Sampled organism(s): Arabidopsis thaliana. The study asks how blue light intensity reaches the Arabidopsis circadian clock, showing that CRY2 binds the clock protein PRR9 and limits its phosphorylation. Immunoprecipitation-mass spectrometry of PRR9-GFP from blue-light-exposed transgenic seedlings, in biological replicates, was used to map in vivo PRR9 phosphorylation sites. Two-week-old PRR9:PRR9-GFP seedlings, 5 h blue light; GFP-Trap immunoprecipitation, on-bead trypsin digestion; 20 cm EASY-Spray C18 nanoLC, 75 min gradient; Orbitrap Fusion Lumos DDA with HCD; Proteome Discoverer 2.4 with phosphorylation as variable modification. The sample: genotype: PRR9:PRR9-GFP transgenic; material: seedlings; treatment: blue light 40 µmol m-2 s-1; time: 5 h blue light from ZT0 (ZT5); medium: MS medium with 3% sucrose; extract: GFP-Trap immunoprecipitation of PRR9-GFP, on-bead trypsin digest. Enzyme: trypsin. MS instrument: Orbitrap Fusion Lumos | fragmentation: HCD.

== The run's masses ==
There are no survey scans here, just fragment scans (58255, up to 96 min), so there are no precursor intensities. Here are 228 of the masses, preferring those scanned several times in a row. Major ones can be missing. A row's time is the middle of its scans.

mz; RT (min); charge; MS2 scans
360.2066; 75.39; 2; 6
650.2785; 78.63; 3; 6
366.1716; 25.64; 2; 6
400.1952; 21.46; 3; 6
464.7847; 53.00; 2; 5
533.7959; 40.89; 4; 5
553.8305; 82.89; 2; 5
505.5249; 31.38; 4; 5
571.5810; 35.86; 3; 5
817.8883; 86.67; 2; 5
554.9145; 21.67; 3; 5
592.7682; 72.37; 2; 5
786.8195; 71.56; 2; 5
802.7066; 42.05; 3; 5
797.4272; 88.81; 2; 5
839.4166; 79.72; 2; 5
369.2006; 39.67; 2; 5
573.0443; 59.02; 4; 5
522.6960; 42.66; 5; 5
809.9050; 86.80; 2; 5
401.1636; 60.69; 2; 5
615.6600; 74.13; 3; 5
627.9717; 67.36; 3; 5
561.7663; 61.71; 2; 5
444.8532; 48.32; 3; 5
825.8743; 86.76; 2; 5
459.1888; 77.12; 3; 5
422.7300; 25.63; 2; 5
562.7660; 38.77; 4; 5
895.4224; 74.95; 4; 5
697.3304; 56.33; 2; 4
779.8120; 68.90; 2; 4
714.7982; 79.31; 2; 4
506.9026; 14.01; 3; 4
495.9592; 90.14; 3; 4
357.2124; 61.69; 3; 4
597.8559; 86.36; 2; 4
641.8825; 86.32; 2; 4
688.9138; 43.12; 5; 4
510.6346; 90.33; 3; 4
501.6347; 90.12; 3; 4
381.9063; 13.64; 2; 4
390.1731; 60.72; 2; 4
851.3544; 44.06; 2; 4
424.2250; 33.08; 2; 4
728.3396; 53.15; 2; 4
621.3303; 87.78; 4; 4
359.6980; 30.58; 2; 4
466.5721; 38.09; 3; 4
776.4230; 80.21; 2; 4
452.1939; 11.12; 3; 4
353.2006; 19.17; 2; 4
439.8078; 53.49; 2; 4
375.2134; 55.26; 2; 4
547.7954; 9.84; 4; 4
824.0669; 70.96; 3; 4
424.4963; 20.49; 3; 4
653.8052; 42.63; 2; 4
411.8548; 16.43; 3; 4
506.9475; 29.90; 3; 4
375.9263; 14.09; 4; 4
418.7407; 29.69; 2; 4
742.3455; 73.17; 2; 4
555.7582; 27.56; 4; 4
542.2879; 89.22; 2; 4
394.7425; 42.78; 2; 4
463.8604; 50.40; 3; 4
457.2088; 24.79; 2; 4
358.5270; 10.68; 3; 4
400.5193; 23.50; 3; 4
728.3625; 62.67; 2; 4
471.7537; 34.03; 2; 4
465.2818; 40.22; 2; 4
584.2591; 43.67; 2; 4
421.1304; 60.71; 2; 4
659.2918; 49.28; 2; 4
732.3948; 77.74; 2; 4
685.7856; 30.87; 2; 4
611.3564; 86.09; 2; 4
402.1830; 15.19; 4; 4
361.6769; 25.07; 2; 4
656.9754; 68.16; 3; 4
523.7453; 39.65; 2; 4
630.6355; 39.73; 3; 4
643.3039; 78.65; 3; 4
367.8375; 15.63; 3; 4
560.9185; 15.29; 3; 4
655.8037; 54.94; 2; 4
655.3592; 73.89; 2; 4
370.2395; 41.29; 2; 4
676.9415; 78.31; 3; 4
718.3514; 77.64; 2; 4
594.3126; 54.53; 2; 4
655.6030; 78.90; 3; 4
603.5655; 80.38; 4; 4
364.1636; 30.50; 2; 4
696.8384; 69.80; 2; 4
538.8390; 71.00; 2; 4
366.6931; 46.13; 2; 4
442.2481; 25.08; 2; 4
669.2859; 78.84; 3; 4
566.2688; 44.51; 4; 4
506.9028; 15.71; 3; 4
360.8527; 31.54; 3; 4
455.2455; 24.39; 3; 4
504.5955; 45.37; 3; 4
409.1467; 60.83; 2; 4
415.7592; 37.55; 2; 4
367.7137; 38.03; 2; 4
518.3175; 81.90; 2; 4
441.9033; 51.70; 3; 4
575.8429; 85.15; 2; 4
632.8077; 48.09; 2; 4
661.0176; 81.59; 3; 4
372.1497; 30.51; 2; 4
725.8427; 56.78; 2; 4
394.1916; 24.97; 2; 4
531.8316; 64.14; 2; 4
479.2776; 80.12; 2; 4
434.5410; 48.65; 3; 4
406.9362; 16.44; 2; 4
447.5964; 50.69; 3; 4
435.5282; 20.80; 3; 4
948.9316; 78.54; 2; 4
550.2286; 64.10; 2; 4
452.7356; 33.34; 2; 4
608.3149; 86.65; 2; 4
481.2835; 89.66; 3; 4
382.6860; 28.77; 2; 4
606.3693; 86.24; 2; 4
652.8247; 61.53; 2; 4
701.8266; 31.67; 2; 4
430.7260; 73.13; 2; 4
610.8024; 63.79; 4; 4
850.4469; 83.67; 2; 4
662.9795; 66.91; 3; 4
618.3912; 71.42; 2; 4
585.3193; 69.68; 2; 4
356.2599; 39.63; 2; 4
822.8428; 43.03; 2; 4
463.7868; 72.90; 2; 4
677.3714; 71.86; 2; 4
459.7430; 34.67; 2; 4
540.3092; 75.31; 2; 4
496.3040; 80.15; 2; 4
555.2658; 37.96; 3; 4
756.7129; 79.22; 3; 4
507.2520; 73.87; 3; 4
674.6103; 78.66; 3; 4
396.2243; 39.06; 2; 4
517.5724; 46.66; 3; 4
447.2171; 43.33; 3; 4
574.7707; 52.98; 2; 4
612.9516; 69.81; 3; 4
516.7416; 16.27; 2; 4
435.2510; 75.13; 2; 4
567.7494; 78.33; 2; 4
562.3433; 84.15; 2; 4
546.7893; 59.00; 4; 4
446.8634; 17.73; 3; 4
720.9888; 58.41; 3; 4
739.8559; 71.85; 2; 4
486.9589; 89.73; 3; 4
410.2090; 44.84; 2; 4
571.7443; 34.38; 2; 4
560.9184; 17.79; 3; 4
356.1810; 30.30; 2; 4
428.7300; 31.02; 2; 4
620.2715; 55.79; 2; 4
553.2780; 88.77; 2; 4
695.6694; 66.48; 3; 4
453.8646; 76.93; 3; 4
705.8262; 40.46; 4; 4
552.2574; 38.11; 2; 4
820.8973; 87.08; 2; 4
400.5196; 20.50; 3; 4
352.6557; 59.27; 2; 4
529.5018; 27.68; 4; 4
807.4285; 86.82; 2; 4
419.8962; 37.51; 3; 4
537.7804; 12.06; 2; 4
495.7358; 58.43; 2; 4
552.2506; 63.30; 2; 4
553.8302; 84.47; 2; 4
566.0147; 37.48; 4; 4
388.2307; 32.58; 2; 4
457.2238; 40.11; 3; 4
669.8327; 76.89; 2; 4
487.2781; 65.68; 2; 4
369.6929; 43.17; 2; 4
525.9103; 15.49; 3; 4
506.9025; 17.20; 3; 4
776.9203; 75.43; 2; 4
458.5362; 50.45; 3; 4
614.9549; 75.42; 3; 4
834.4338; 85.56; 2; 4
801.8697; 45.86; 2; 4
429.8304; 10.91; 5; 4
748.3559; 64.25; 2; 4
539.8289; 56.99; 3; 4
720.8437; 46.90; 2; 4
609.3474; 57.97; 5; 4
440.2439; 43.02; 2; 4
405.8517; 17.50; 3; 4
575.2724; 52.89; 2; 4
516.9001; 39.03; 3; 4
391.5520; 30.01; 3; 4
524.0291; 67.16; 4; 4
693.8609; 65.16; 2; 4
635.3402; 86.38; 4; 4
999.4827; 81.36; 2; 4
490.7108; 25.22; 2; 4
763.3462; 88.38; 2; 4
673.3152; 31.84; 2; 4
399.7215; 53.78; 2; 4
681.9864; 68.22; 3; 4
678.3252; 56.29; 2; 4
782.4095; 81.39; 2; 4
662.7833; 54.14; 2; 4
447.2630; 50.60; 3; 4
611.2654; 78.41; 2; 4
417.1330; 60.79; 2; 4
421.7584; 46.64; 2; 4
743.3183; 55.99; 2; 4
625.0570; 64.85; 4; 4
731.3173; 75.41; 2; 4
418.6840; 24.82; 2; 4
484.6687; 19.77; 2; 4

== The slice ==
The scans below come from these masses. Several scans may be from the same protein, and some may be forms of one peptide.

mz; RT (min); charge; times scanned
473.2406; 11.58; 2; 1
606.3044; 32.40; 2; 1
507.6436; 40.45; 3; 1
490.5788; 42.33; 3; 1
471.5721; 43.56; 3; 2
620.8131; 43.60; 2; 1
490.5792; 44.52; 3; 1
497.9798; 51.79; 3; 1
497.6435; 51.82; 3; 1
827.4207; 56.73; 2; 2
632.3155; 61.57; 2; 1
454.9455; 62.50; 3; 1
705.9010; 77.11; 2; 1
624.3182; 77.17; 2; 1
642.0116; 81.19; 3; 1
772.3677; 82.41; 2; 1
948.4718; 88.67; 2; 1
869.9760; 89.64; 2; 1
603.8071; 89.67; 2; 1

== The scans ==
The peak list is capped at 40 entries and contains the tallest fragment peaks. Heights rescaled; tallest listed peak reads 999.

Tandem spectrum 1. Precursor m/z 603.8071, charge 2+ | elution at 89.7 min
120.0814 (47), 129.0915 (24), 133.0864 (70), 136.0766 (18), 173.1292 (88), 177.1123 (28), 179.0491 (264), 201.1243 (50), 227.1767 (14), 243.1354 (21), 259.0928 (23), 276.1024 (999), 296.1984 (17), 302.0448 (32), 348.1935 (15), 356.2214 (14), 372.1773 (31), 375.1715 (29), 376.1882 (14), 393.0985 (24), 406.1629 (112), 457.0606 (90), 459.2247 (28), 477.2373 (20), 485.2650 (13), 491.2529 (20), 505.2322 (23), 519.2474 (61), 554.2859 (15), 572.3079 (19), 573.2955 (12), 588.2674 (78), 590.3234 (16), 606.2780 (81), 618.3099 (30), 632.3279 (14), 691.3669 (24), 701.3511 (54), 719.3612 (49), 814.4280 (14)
Fragment ions: Imm-F 120.08, a2 173.13, y1 179.05, b2 201.12, int II 227.18, int EI 243.14, int EE 259.09, y2 276.10, b3 348.19, int EII 356.22, int EEI 372.18, y3 375.17, int VFE 376.19, int FEE 406.16, b4-H2O 459.22, b4 477.24, int EEII 485.27, int VFEE 505.23, int FEEI 519.25, b5-H2O 588.27, b5 606.28, a6 691.37, b6-H2O 701.35, b6 719.36
First choice: TVFEEIIVPC[Carbamidomethyl] - confident, 99%
From: Histone deacetylase 14, chloroplastic (HDA14, Q941D6)

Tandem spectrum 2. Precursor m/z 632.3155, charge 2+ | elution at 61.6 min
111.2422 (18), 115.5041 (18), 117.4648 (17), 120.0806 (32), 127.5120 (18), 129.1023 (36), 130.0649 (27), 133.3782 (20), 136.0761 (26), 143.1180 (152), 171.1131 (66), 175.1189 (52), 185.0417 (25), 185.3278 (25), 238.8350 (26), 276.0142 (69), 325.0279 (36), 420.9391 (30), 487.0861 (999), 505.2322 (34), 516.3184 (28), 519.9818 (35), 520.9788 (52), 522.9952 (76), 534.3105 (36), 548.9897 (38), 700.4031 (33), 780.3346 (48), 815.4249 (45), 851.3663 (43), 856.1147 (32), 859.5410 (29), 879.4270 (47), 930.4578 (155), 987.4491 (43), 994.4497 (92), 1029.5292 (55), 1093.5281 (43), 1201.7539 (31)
Fragment ions: a2 143.12, b2 171.11, y1 175.12, y4 534.31, y6-CH4SO 700.40, y7-CH4SO 815.42, y7 879.43, y8-CH4SO 930.46, y8 994.45, y9-CH4SO 1029.53, y9 1093.53
First choice: GIVDDTELVM[Oxidation]R - confident, 99%
From: Plant UBX domain-containing protein 10 (PUX10, Q9M0N1)

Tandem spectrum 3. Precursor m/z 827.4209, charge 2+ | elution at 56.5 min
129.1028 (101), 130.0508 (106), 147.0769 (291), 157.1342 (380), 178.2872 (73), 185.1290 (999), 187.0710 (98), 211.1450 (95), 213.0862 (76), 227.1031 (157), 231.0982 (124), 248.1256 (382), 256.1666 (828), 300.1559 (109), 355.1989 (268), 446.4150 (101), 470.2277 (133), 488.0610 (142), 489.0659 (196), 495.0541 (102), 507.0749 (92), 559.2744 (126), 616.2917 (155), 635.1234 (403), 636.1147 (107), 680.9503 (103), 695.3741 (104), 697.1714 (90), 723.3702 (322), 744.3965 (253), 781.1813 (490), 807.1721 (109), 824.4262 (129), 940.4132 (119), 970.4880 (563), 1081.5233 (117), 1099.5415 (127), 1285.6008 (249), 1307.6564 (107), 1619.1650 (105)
Fragment ions: y1-NH3 130.05, y1 147.08, a2 157.13, b2 185.13, int GE 187.07, int PD 213.09, int EP 227.10, y2-NH3 231.10, y2 248.13, b3 256.17, int LGE 300.16, int PEK 355.20, y5 559.27, y6 616.29, y7 744.40, y9 970.49, y10-H2O 1081.52, y10 1099.54, y12 1285.60, b13 1307.66
First choice: ALALGEEPEKGPDVTQ - confident, 99%
From: Plant UBX domain-containing protein 10 (PUX10, Q9M0N1)

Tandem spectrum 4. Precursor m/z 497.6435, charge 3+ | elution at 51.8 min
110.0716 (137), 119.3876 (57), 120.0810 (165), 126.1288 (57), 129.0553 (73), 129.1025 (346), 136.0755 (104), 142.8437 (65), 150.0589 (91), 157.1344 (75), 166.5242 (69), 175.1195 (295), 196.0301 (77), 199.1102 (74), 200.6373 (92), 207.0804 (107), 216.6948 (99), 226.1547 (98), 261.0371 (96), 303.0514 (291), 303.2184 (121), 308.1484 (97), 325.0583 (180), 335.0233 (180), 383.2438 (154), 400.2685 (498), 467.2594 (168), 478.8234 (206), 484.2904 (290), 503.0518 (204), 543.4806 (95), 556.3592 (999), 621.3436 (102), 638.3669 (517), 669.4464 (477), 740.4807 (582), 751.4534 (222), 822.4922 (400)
Fragment ions: b3-H2O^2+ 120.08, y1 175.12, y3^2+ 200.64, int PK 226.15, y2 303.22, y3-NH3 383.24, y3 400.27, b5-NH3 467.26, b5 484.29, y5 556.36, b7-NH3 621.34, b7 638.37, y6 669.45, y7 740.48, b8 751.45, b9 822.49
First choice: KAGINPGIAIGVPKR - confident, 99%
From: hypothetical protein (AT9943_LOCUS8791, A0A7G2EE50)

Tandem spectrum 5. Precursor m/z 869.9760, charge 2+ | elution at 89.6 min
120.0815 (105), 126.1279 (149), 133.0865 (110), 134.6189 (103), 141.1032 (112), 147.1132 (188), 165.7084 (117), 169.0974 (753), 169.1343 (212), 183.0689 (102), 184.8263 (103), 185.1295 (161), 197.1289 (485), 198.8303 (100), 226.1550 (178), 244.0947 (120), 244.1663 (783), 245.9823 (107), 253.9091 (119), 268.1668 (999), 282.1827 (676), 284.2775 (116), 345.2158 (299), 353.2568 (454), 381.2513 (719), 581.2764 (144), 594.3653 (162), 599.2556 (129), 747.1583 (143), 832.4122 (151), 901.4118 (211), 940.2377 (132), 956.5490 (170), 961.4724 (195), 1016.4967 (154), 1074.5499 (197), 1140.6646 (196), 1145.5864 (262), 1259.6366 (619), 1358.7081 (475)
Fragment ions: int PA-CO 141.10, y1 147.11, int PA 169.10, a2 169.13, int AI 185.13, b2 197.13, y2-H2O 226.16, int NE 244.09, y2 244.17, b3 268.17, int PAI 282.18, y3 345.22, a4 353.26, b4 381.25, b6 594.37, y8 961.47, y9 1074.55, y10 1145.59, y11 1259.64, y12 1358.71
First choice: VPAIVNALEMNELTPK - confident, 99%
From: Histone deacetylase 14, chloroplastic (HDA14, Q941D6)

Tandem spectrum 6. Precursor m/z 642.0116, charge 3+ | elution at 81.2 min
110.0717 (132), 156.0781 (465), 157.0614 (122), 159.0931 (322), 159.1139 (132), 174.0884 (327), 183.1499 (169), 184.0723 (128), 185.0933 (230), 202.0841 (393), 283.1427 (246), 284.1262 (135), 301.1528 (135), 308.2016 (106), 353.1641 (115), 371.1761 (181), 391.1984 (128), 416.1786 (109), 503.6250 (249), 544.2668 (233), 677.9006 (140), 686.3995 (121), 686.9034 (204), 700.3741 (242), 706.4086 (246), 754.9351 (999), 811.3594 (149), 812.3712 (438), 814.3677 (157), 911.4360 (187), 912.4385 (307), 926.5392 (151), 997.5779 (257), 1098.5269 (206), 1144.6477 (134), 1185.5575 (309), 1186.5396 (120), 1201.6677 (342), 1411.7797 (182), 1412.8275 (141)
Fragment ions: Imm-H 110.07, y1 156.08, a2 174.09, b2-H2O 184.07, b2 202.08, b3-H2O 283.14, b3-NH3 284.13, b3 301.15, int PPI 308.20, b4 416.18, y5 544.27, y6 700.37, y13^2+ 706.41, y14^2+ 754.94, y8 926.54, y9 997.58, y10 1144.65, y11 1201.67
First choice: NSVDPPIGFALIRPPGHH - confident, 99%
From: Histone deacetylase 14, chloroplastic (HDA14, Q941D6)

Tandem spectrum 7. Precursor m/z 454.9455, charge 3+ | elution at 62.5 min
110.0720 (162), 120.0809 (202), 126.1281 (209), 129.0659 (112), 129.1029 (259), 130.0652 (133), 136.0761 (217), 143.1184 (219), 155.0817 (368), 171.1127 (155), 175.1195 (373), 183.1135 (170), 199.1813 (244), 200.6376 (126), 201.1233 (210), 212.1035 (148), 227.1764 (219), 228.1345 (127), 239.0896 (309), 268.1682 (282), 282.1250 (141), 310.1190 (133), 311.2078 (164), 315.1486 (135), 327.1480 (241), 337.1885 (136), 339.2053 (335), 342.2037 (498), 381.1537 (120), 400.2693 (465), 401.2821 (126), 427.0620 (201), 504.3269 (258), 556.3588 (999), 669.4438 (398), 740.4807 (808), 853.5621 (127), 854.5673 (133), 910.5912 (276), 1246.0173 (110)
Relative to scan 4, the neutral mass is about 128.09 Da lighter. The peaks in common include scan 4's y1, y3, y3^2+, y5, y6 and y7.
Fragment ions: b2 129.07, y1 175.12, y3^2+ 200.64, int PGI 268.17, int PGIA 339.21, y3 400.27, y10^2+ 504.33, y5 556.36, y6 669.44, y7 740.48, y8 853.56, y8 M+1 854.57, y9 910.59
First choice: AGINPGIAIGVPKR - confident, 99%
From: hypothetical protein (AT9943_LOCUS8791, A0A7G2EE50)

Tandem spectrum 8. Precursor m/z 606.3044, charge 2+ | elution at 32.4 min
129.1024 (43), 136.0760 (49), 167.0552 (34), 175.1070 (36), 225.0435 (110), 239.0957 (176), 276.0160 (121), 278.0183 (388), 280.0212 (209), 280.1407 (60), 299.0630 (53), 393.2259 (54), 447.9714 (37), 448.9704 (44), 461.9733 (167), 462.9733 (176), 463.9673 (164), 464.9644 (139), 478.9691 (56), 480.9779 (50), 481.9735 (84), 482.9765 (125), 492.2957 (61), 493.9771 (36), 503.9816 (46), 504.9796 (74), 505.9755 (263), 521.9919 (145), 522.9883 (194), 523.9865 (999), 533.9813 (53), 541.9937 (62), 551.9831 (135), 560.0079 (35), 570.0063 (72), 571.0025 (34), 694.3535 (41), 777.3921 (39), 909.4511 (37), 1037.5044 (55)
Fragment ions: y2 175.11, b3 280.14, b4 393.23, b5 492.30, b7 694.35, b8-H2O 777.39, b9 909.45, b10 1037.50
First choice: AAHLVDSTNQVG - probable, 90%
From: ATPase 2, plasma membrane-type (AHA2, P19456) (or a close relative)

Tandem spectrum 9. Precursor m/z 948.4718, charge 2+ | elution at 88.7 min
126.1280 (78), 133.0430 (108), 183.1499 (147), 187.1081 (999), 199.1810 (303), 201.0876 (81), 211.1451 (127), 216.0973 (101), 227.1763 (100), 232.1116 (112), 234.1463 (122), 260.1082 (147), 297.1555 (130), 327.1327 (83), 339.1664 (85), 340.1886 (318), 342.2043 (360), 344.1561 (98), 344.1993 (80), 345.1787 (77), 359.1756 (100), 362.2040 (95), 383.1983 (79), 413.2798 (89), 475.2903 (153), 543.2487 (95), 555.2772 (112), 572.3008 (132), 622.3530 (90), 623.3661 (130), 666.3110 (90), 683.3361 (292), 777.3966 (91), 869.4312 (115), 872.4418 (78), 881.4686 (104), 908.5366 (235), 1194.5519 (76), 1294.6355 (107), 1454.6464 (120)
Fragment ions: Imm-C(cam) 133.04, a2 199.18, b2 227.18, y2 234.15, b3 342.20, y3-H2O 344.20, y3-NH3 345.18, int VC[Carbamidomethyl]V 359.18, y3 362.20, y4 475.29, y5 622.35, y10 1194.55
First choice: LIDVC[Carbamidomethyl]VENAEEFLQSK isolated at M+2 - probable, 85%
From: Pumilio homolog 24 (APUM24, Q9LRZ3)

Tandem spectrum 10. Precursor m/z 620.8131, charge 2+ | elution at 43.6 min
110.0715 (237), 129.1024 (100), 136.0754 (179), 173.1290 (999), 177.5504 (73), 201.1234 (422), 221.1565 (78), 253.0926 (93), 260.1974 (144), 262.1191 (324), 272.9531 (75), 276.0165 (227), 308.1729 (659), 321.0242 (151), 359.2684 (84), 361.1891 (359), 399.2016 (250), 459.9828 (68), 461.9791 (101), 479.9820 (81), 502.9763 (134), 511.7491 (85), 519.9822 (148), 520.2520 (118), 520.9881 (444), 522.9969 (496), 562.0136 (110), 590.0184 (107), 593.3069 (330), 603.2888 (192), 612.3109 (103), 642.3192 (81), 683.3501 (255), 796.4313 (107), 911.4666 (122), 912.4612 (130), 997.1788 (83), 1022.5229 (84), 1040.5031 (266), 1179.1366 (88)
Fragment ions: Imm-H 110.07, y1-H2O 129.10, a2 173.13, b2 201.12, y3 399.20, y9-H2O^2+ 511.75, y5 612.31, y6 683.35, y7 796.43, y8 911.47, y9 1040.50
First choice: TVEDIANVHDK - confident, 99%
From: Histone deacetylase 14, chloroplastic (HDA14, Q941D6)

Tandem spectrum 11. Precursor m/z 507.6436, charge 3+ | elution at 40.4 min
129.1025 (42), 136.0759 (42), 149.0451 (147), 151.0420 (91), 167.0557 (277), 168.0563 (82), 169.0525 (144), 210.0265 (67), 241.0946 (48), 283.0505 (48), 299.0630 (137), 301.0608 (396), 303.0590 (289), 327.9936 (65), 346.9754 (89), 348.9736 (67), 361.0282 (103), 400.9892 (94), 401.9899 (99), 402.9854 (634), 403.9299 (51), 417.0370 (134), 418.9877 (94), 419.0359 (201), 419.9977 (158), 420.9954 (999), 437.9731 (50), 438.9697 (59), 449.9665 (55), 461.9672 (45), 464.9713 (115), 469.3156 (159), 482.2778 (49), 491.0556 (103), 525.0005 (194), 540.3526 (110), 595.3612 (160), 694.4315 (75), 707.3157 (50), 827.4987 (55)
Fragment ions: y1-H2O 129.10, y4 469.32, b4 482.28, y5 540.35, b5 595.36, b6 694.43, y8 827.50
First choice: RPVELVSTVAPPKK - probable, 90%
From: Heavy metal-associated isoprenylated plant protein 6 (HIPP06, Q9LZF1)

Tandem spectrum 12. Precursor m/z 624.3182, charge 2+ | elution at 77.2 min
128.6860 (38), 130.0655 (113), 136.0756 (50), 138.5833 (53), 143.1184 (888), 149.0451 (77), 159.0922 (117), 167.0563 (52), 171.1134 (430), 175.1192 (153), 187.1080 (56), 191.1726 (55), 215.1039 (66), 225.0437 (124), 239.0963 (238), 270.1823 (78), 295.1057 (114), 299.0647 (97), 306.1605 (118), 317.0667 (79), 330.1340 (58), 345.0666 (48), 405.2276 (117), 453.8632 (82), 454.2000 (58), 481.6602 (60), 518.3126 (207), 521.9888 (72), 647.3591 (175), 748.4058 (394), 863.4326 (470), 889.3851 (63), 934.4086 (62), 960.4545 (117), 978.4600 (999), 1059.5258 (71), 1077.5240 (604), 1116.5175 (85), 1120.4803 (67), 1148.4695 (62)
Relative to scan 2, this peptide measures about 15.99 Da lighter. Shared peaks include that scan's b2 and y1. Shifted by that mass: scan 2's y4 to 518.31, y7 to 863.43, y8 to 978.46, y9 to 1077.52.
Fragment ions: a2 143.12, b2 171.11, y1 175.12, int VD-CO 187.11, int VD 215.10, b3 270.18, y2 306.16, y3 405.23, y4 518.31, y5 647.36, y6 748.41, y7 863.43, y8-H2O 960.45, y8 978.46, y9-H2O 1059.53, y9 1077.52
First choice: GIVDDTELVMR - confident, 99%
From: Plant UBX domain-containing protein 10 (PUX10, Q9M0N1)

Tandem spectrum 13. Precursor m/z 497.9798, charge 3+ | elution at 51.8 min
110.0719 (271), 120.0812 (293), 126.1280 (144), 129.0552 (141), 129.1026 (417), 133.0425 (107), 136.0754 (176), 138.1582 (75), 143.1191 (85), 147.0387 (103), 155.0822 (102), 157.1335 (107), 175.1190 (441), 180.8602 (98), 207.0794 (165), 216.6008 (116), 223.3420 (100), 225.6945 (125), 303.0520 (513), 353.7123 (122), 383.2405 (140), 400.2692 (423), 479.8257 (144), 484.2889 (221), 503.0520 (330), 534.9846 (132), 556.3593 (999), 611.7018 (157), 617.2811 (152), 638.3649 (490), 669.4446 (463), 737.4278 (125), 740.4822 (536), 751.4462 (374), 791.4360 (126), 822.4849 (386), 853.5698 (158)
Fragment ions: int PG 155.08, y1 175.12, y3-NH3 383.24, y3 400.27, b5 484.29, y5 556.36, b7 638.36, y6 669.44, y7 740.48, b8 751.45, b9 822.48, y8 853.57
First choice: KAGINPGIAIGVPKR isolated at M+1 - confident, 99%
From: hypothetical protein (AT9943_LOCUS8791, A0A7G2EE50)

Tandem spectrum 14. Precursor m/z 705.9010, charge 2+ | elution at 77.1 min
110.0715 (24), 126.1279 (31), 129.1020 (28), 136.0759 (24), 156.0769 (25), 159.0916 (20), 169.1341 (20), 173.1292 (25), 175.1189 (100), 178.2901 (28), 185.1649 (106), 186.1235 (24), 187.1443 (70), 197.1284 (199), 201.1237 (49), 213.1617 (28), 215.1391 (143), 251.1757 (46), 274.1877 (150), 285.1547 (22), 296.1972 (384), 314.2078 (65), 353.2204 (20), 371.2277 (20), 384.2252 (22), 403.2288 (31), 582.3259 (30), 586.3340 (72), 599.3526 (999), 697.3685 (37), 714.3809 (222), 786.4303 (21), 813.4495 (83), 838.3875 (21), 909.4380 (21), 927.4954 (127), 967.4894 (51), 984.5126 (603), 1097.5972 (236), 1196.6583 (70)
Fragment ions: int TV-CO 173.13, y1 175.12, int VI-CO 185.16, a2 187.14, b2-H2O 197.13, int TV 201.12, int VI 213.16, b2 215.14, y2 274.19, int IGN 285.15, b3-H2O 296.20, b3 314.21, int TVIG 371.23, int VIGN 384.23, y3 403.23, y5-NH3 582.33, y5 599.35, y6 714.38, y7 813.45, y8 927.50, y9-NH3 967.49, y9 984.51, y10 1097.60, y11 1196.66
First choice: LTVIGNVDPVEVR - confident, 99%
From: Heavy metal-associated isoprenylated plant protein 6 (HIPP06, Q9LZF1)

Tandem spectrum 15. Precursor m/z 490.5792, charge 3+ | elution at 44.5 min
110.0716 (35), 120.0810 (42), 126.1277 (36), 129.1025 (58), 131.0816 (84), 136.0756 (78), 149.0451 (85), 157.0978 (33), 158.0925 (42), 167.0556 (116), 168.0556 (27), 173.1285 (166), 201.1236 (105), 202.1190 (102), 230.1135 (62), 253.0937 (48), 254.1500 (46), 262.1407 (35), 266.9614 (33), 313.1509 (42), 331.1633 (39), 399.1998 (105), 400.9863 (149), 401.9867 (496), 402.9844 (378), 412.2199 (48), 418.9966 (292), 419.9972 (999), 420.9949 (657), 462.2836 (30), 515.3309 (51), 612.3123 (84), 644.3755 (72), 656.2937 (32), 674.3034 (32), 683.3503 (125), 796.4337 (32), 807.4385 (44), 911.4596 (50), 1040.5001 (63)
Compared with scan 10, the neutral mass is about 229.10 Da heavier. The peaks in common include scan 10's y3, y5, y6, y7, y8 and y9.
Fragment ions: Imm-H 110.07, y1-H2O 129.10, a1 131.08, a2 202.12, b2 230.11, y2 262.14, b3-H2O 313.15, b3 331.16, y3 399.20, b4-H2O 412.22, y5 612.31, b6-H2O 656.29, b6 674.30, y6 683.35, y7 796.43, y8 911.46, y9 1040.50
First choice: [Carbamidomethyl]-TATVEDIANVHDK - likely, 70%
From: Histone deacetylase 14, chloroplastic (HDA14, Q941D6), if the peptide is right

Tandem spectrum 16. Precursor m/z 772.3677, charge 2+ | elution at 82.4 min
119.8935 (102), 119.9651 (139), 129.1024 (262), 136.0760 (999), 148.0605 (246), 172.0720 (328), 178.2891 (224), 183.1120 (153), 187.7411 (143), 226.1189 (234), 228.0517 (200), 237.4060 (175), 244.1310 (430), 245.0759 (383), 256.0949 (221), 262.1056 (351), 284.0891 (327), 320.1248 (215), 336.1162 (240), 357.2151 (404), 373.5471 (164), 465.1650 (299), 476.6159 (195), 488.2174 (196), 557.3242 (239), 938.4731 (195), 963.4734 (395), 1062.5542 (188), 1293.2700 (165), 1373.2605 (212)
Fragment ions: Imm-Y 136.08, y1 148.06, int GN 172.07, b2-H2O 226.12, b2 244.13, y2-NH3 245.08, y2 262.11, int FGD 320.12, b3 357.22, y4-NH3 465.17, b5 557.32, b9 963.47, b10 1062.55
First choice: DKISISFGDVYGNE - confident, 99%
From: Embryo-specific protein ATS3A (ATS3A, Q681K2)

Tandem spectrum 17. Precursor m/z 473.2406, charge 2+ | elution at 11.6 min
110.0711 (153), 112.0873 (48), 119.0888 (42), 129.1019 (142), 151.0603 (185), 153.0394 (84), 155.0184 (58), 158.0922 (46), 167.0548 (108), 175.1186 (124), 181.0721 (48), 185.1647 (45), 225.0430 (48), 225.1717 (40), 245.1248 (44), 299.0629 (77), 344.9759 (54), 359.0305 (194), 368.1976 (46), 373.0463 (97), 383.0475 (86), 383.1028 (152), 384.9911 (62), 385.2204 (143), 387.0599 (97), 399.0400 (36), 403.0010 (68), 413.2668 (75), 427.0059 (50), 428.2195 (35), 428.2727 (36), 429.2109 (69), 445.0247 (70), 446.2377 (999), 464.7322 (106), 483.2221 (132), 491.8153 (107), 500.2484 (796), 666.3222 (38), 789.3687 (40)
Fragment ions: Imm-R-NH3 112.09, y1-NH3 158.09, y1 175.12, y2-NH3 245.12, b3-NH3 368.20, b3 385.22, y4-NH3 429.21, y4 446.24, p-NH3^2+ 464.73, b4-NH3 483.22, b4 500.25, b6-H2O 666.32, y7 789.37
First choice: RLDDPSSR - confident, 98%
From: Embryo-specific protein ATS3A (ATS3A, Q681K2)

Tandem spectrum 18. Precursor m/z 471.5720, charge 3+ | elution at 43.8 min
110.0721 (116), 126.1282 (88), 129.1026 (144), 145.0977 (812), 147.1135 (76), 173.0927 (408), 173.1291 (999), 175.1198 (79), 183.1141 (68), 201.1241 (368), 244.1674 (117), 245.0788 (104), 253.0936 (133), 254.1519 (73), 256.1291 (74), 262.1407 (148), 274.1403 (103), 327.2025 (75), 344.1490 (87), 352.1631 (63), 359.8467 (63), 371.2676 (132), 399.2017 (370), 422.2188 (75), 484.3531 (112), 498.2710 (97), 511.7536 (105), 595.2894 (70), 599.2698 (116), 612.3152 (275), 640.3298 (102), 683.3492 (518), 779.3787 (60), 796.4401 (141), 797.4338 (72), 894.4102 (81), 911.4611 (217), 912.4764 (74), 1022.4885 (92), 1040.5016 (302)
Compared with scan 10, this peptide measures about 172.08 Da heavier. Recurring here: that scan's y3, y5, y6, y7, y8 and y9.
Fragment ions: Imm-H 110.07, y1-H2O 129.10, a2 145.10, y1 147.11, b2 173.09, int TV-CO 173.13, int TV-H2O 183.11, int TV 201.12, int ED 245.08, int HD 253.09, b3-H2O 256.13, y2 262.14, b3 274.14, int VED 344.15, int VHD 352.16, y3 399.20, int ANVH 422.22, y4 498.27, y9-H2O^2+ 511.75, y5-NH3 595.29, b6-H2O 599.27, y5 612.32, y6 683.35, y7 796.44, y8 911.46, y9-H2O 1022.49, y9 1040.50
First choice: TATVEDIANVHDK - confident, 99%
From: Histone deacetylase 14, chloroplastic (HDA14, Q941D6)

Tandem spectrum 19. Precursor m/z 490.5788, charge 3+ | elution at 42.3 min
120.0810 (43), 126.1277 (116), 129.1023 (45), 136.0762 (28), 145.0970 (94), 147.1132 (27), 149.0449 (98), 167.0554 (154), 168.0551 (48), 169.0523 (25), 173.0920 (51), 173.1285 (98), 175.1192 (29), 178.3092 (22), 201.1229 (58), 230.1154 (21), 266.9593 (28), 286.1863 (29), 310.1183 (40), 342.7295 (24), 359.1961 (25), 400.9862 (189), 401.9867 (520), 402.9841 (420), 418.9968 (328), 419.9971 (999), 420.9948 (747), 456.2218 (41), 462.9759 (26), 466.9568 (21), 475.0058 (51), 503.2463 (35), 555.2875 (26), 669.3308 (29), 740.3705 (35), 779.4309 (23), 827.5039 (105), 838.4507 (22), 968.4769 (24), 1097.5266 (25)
Fragment ions: y1-H2O 129.10, a2 145.10, y1 147.11, b2 173.09, y3 456.22, y4 555.29, y5 669.33, y6 740.37, y8 968.48, y9 1097.53
First choice: TATVEDIANVH[Carbamidomethyl]DK - unlikely, 35%
From: Histone deacetylase 14, chloroplastic (HDA14, Q941D6), if the peptide is right

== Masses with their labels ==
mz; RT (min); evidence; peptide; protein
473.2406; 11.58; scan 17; RLDDPSSR; ATS3A
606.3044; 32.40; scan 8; AAHLVDSTNQVG; AHA2 (or a close relative)
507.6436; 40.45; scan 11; RPVELVSTVAPPKK; HIPP06
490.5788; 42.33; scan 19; TATVEDIANVH[Carbamidomethyl]DK (only a guess); HDA14, if the peptide is right
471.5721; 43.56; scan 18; TATVEDIANVHDK; HDA14
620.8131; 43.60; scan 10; TVEDIANVHDK; HDA14
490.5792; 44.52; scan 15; [Carbamidomethyl]-TATVEDIANVHDK (uncertain); HDA14, if the peptide is right
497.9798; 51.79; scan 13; KAGINPGIAIGVPKR isolated at M+1; hypothetical protein (A0A7G2EE50)
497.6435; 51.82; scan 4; KAGINPGIAIGVPKR; hypothetical protein (A0A7G2EE50)
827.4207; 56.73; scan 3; ALALGEEPEKGPDVTQ; PUX10
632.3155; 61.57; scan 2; GIVDDTELVM[Oxidation]R; PUX10
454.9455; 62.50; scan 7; AGINPGIAIGVPKR; hypothetical protein (A0A7G2EE50)
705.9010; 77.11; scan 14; LTVIGNVDPVEVR; HIPP06
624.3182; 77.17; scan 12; GIVDDTELVMR; PUX10
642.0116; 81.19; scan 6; NSVDPPIGFALIRPPGHH; HDA14
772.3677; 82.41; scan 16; DKISISFGDVYGNE; ATS3A
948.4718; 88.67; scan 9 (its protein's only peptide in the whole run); LIDVC[Carbamidomethyl]VENAEEFLQSK isolated at M+2; APUM24 (rests on one peptide)
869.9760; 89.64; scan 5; VPAIVNALEMNELTPK; HDA14
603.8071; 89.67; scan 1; TVFEEIIVPC[Carbamidomethyl]; HDA14

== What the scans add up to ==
- Scans 1, 5, 6, 10 and 18: 5 peptides of Histone deacetylase 14, chloroplastic (HDA14, Q941D6). These scans cover residues 87-102, 116-128, 185-202 and 301-310 of its 423 residues. Scans 15 and 19 may belong here too.
- Scans 2, 3 and 12: 2 peptides of Plant UBX domain-containing protein 10 (PUX10, Q9M0N1). These scans cover residues 77-87 and 390-405 of its 480 residues.
- Scans 4, 7 and 13: 2 peptides of hypothetical protein (AT9943_LOCUS8791, A0A7G2EE50). These scans cover residues 505-519 of its 537 residues.
- Scans 11 and 14: 2 peptides of Heavy metal-associated isoprenylated plant protein 6 (HIPP06, Q9LZF1). These scans cover residues 63-75 and 84-97 of its 392 residues.
- Scans 16 and 17: 2 peptides of Embryo-specific protein ATS3A (ATS3A, Q681K2). These scans cover residues 66-79 and 84-91 of its 179 residues.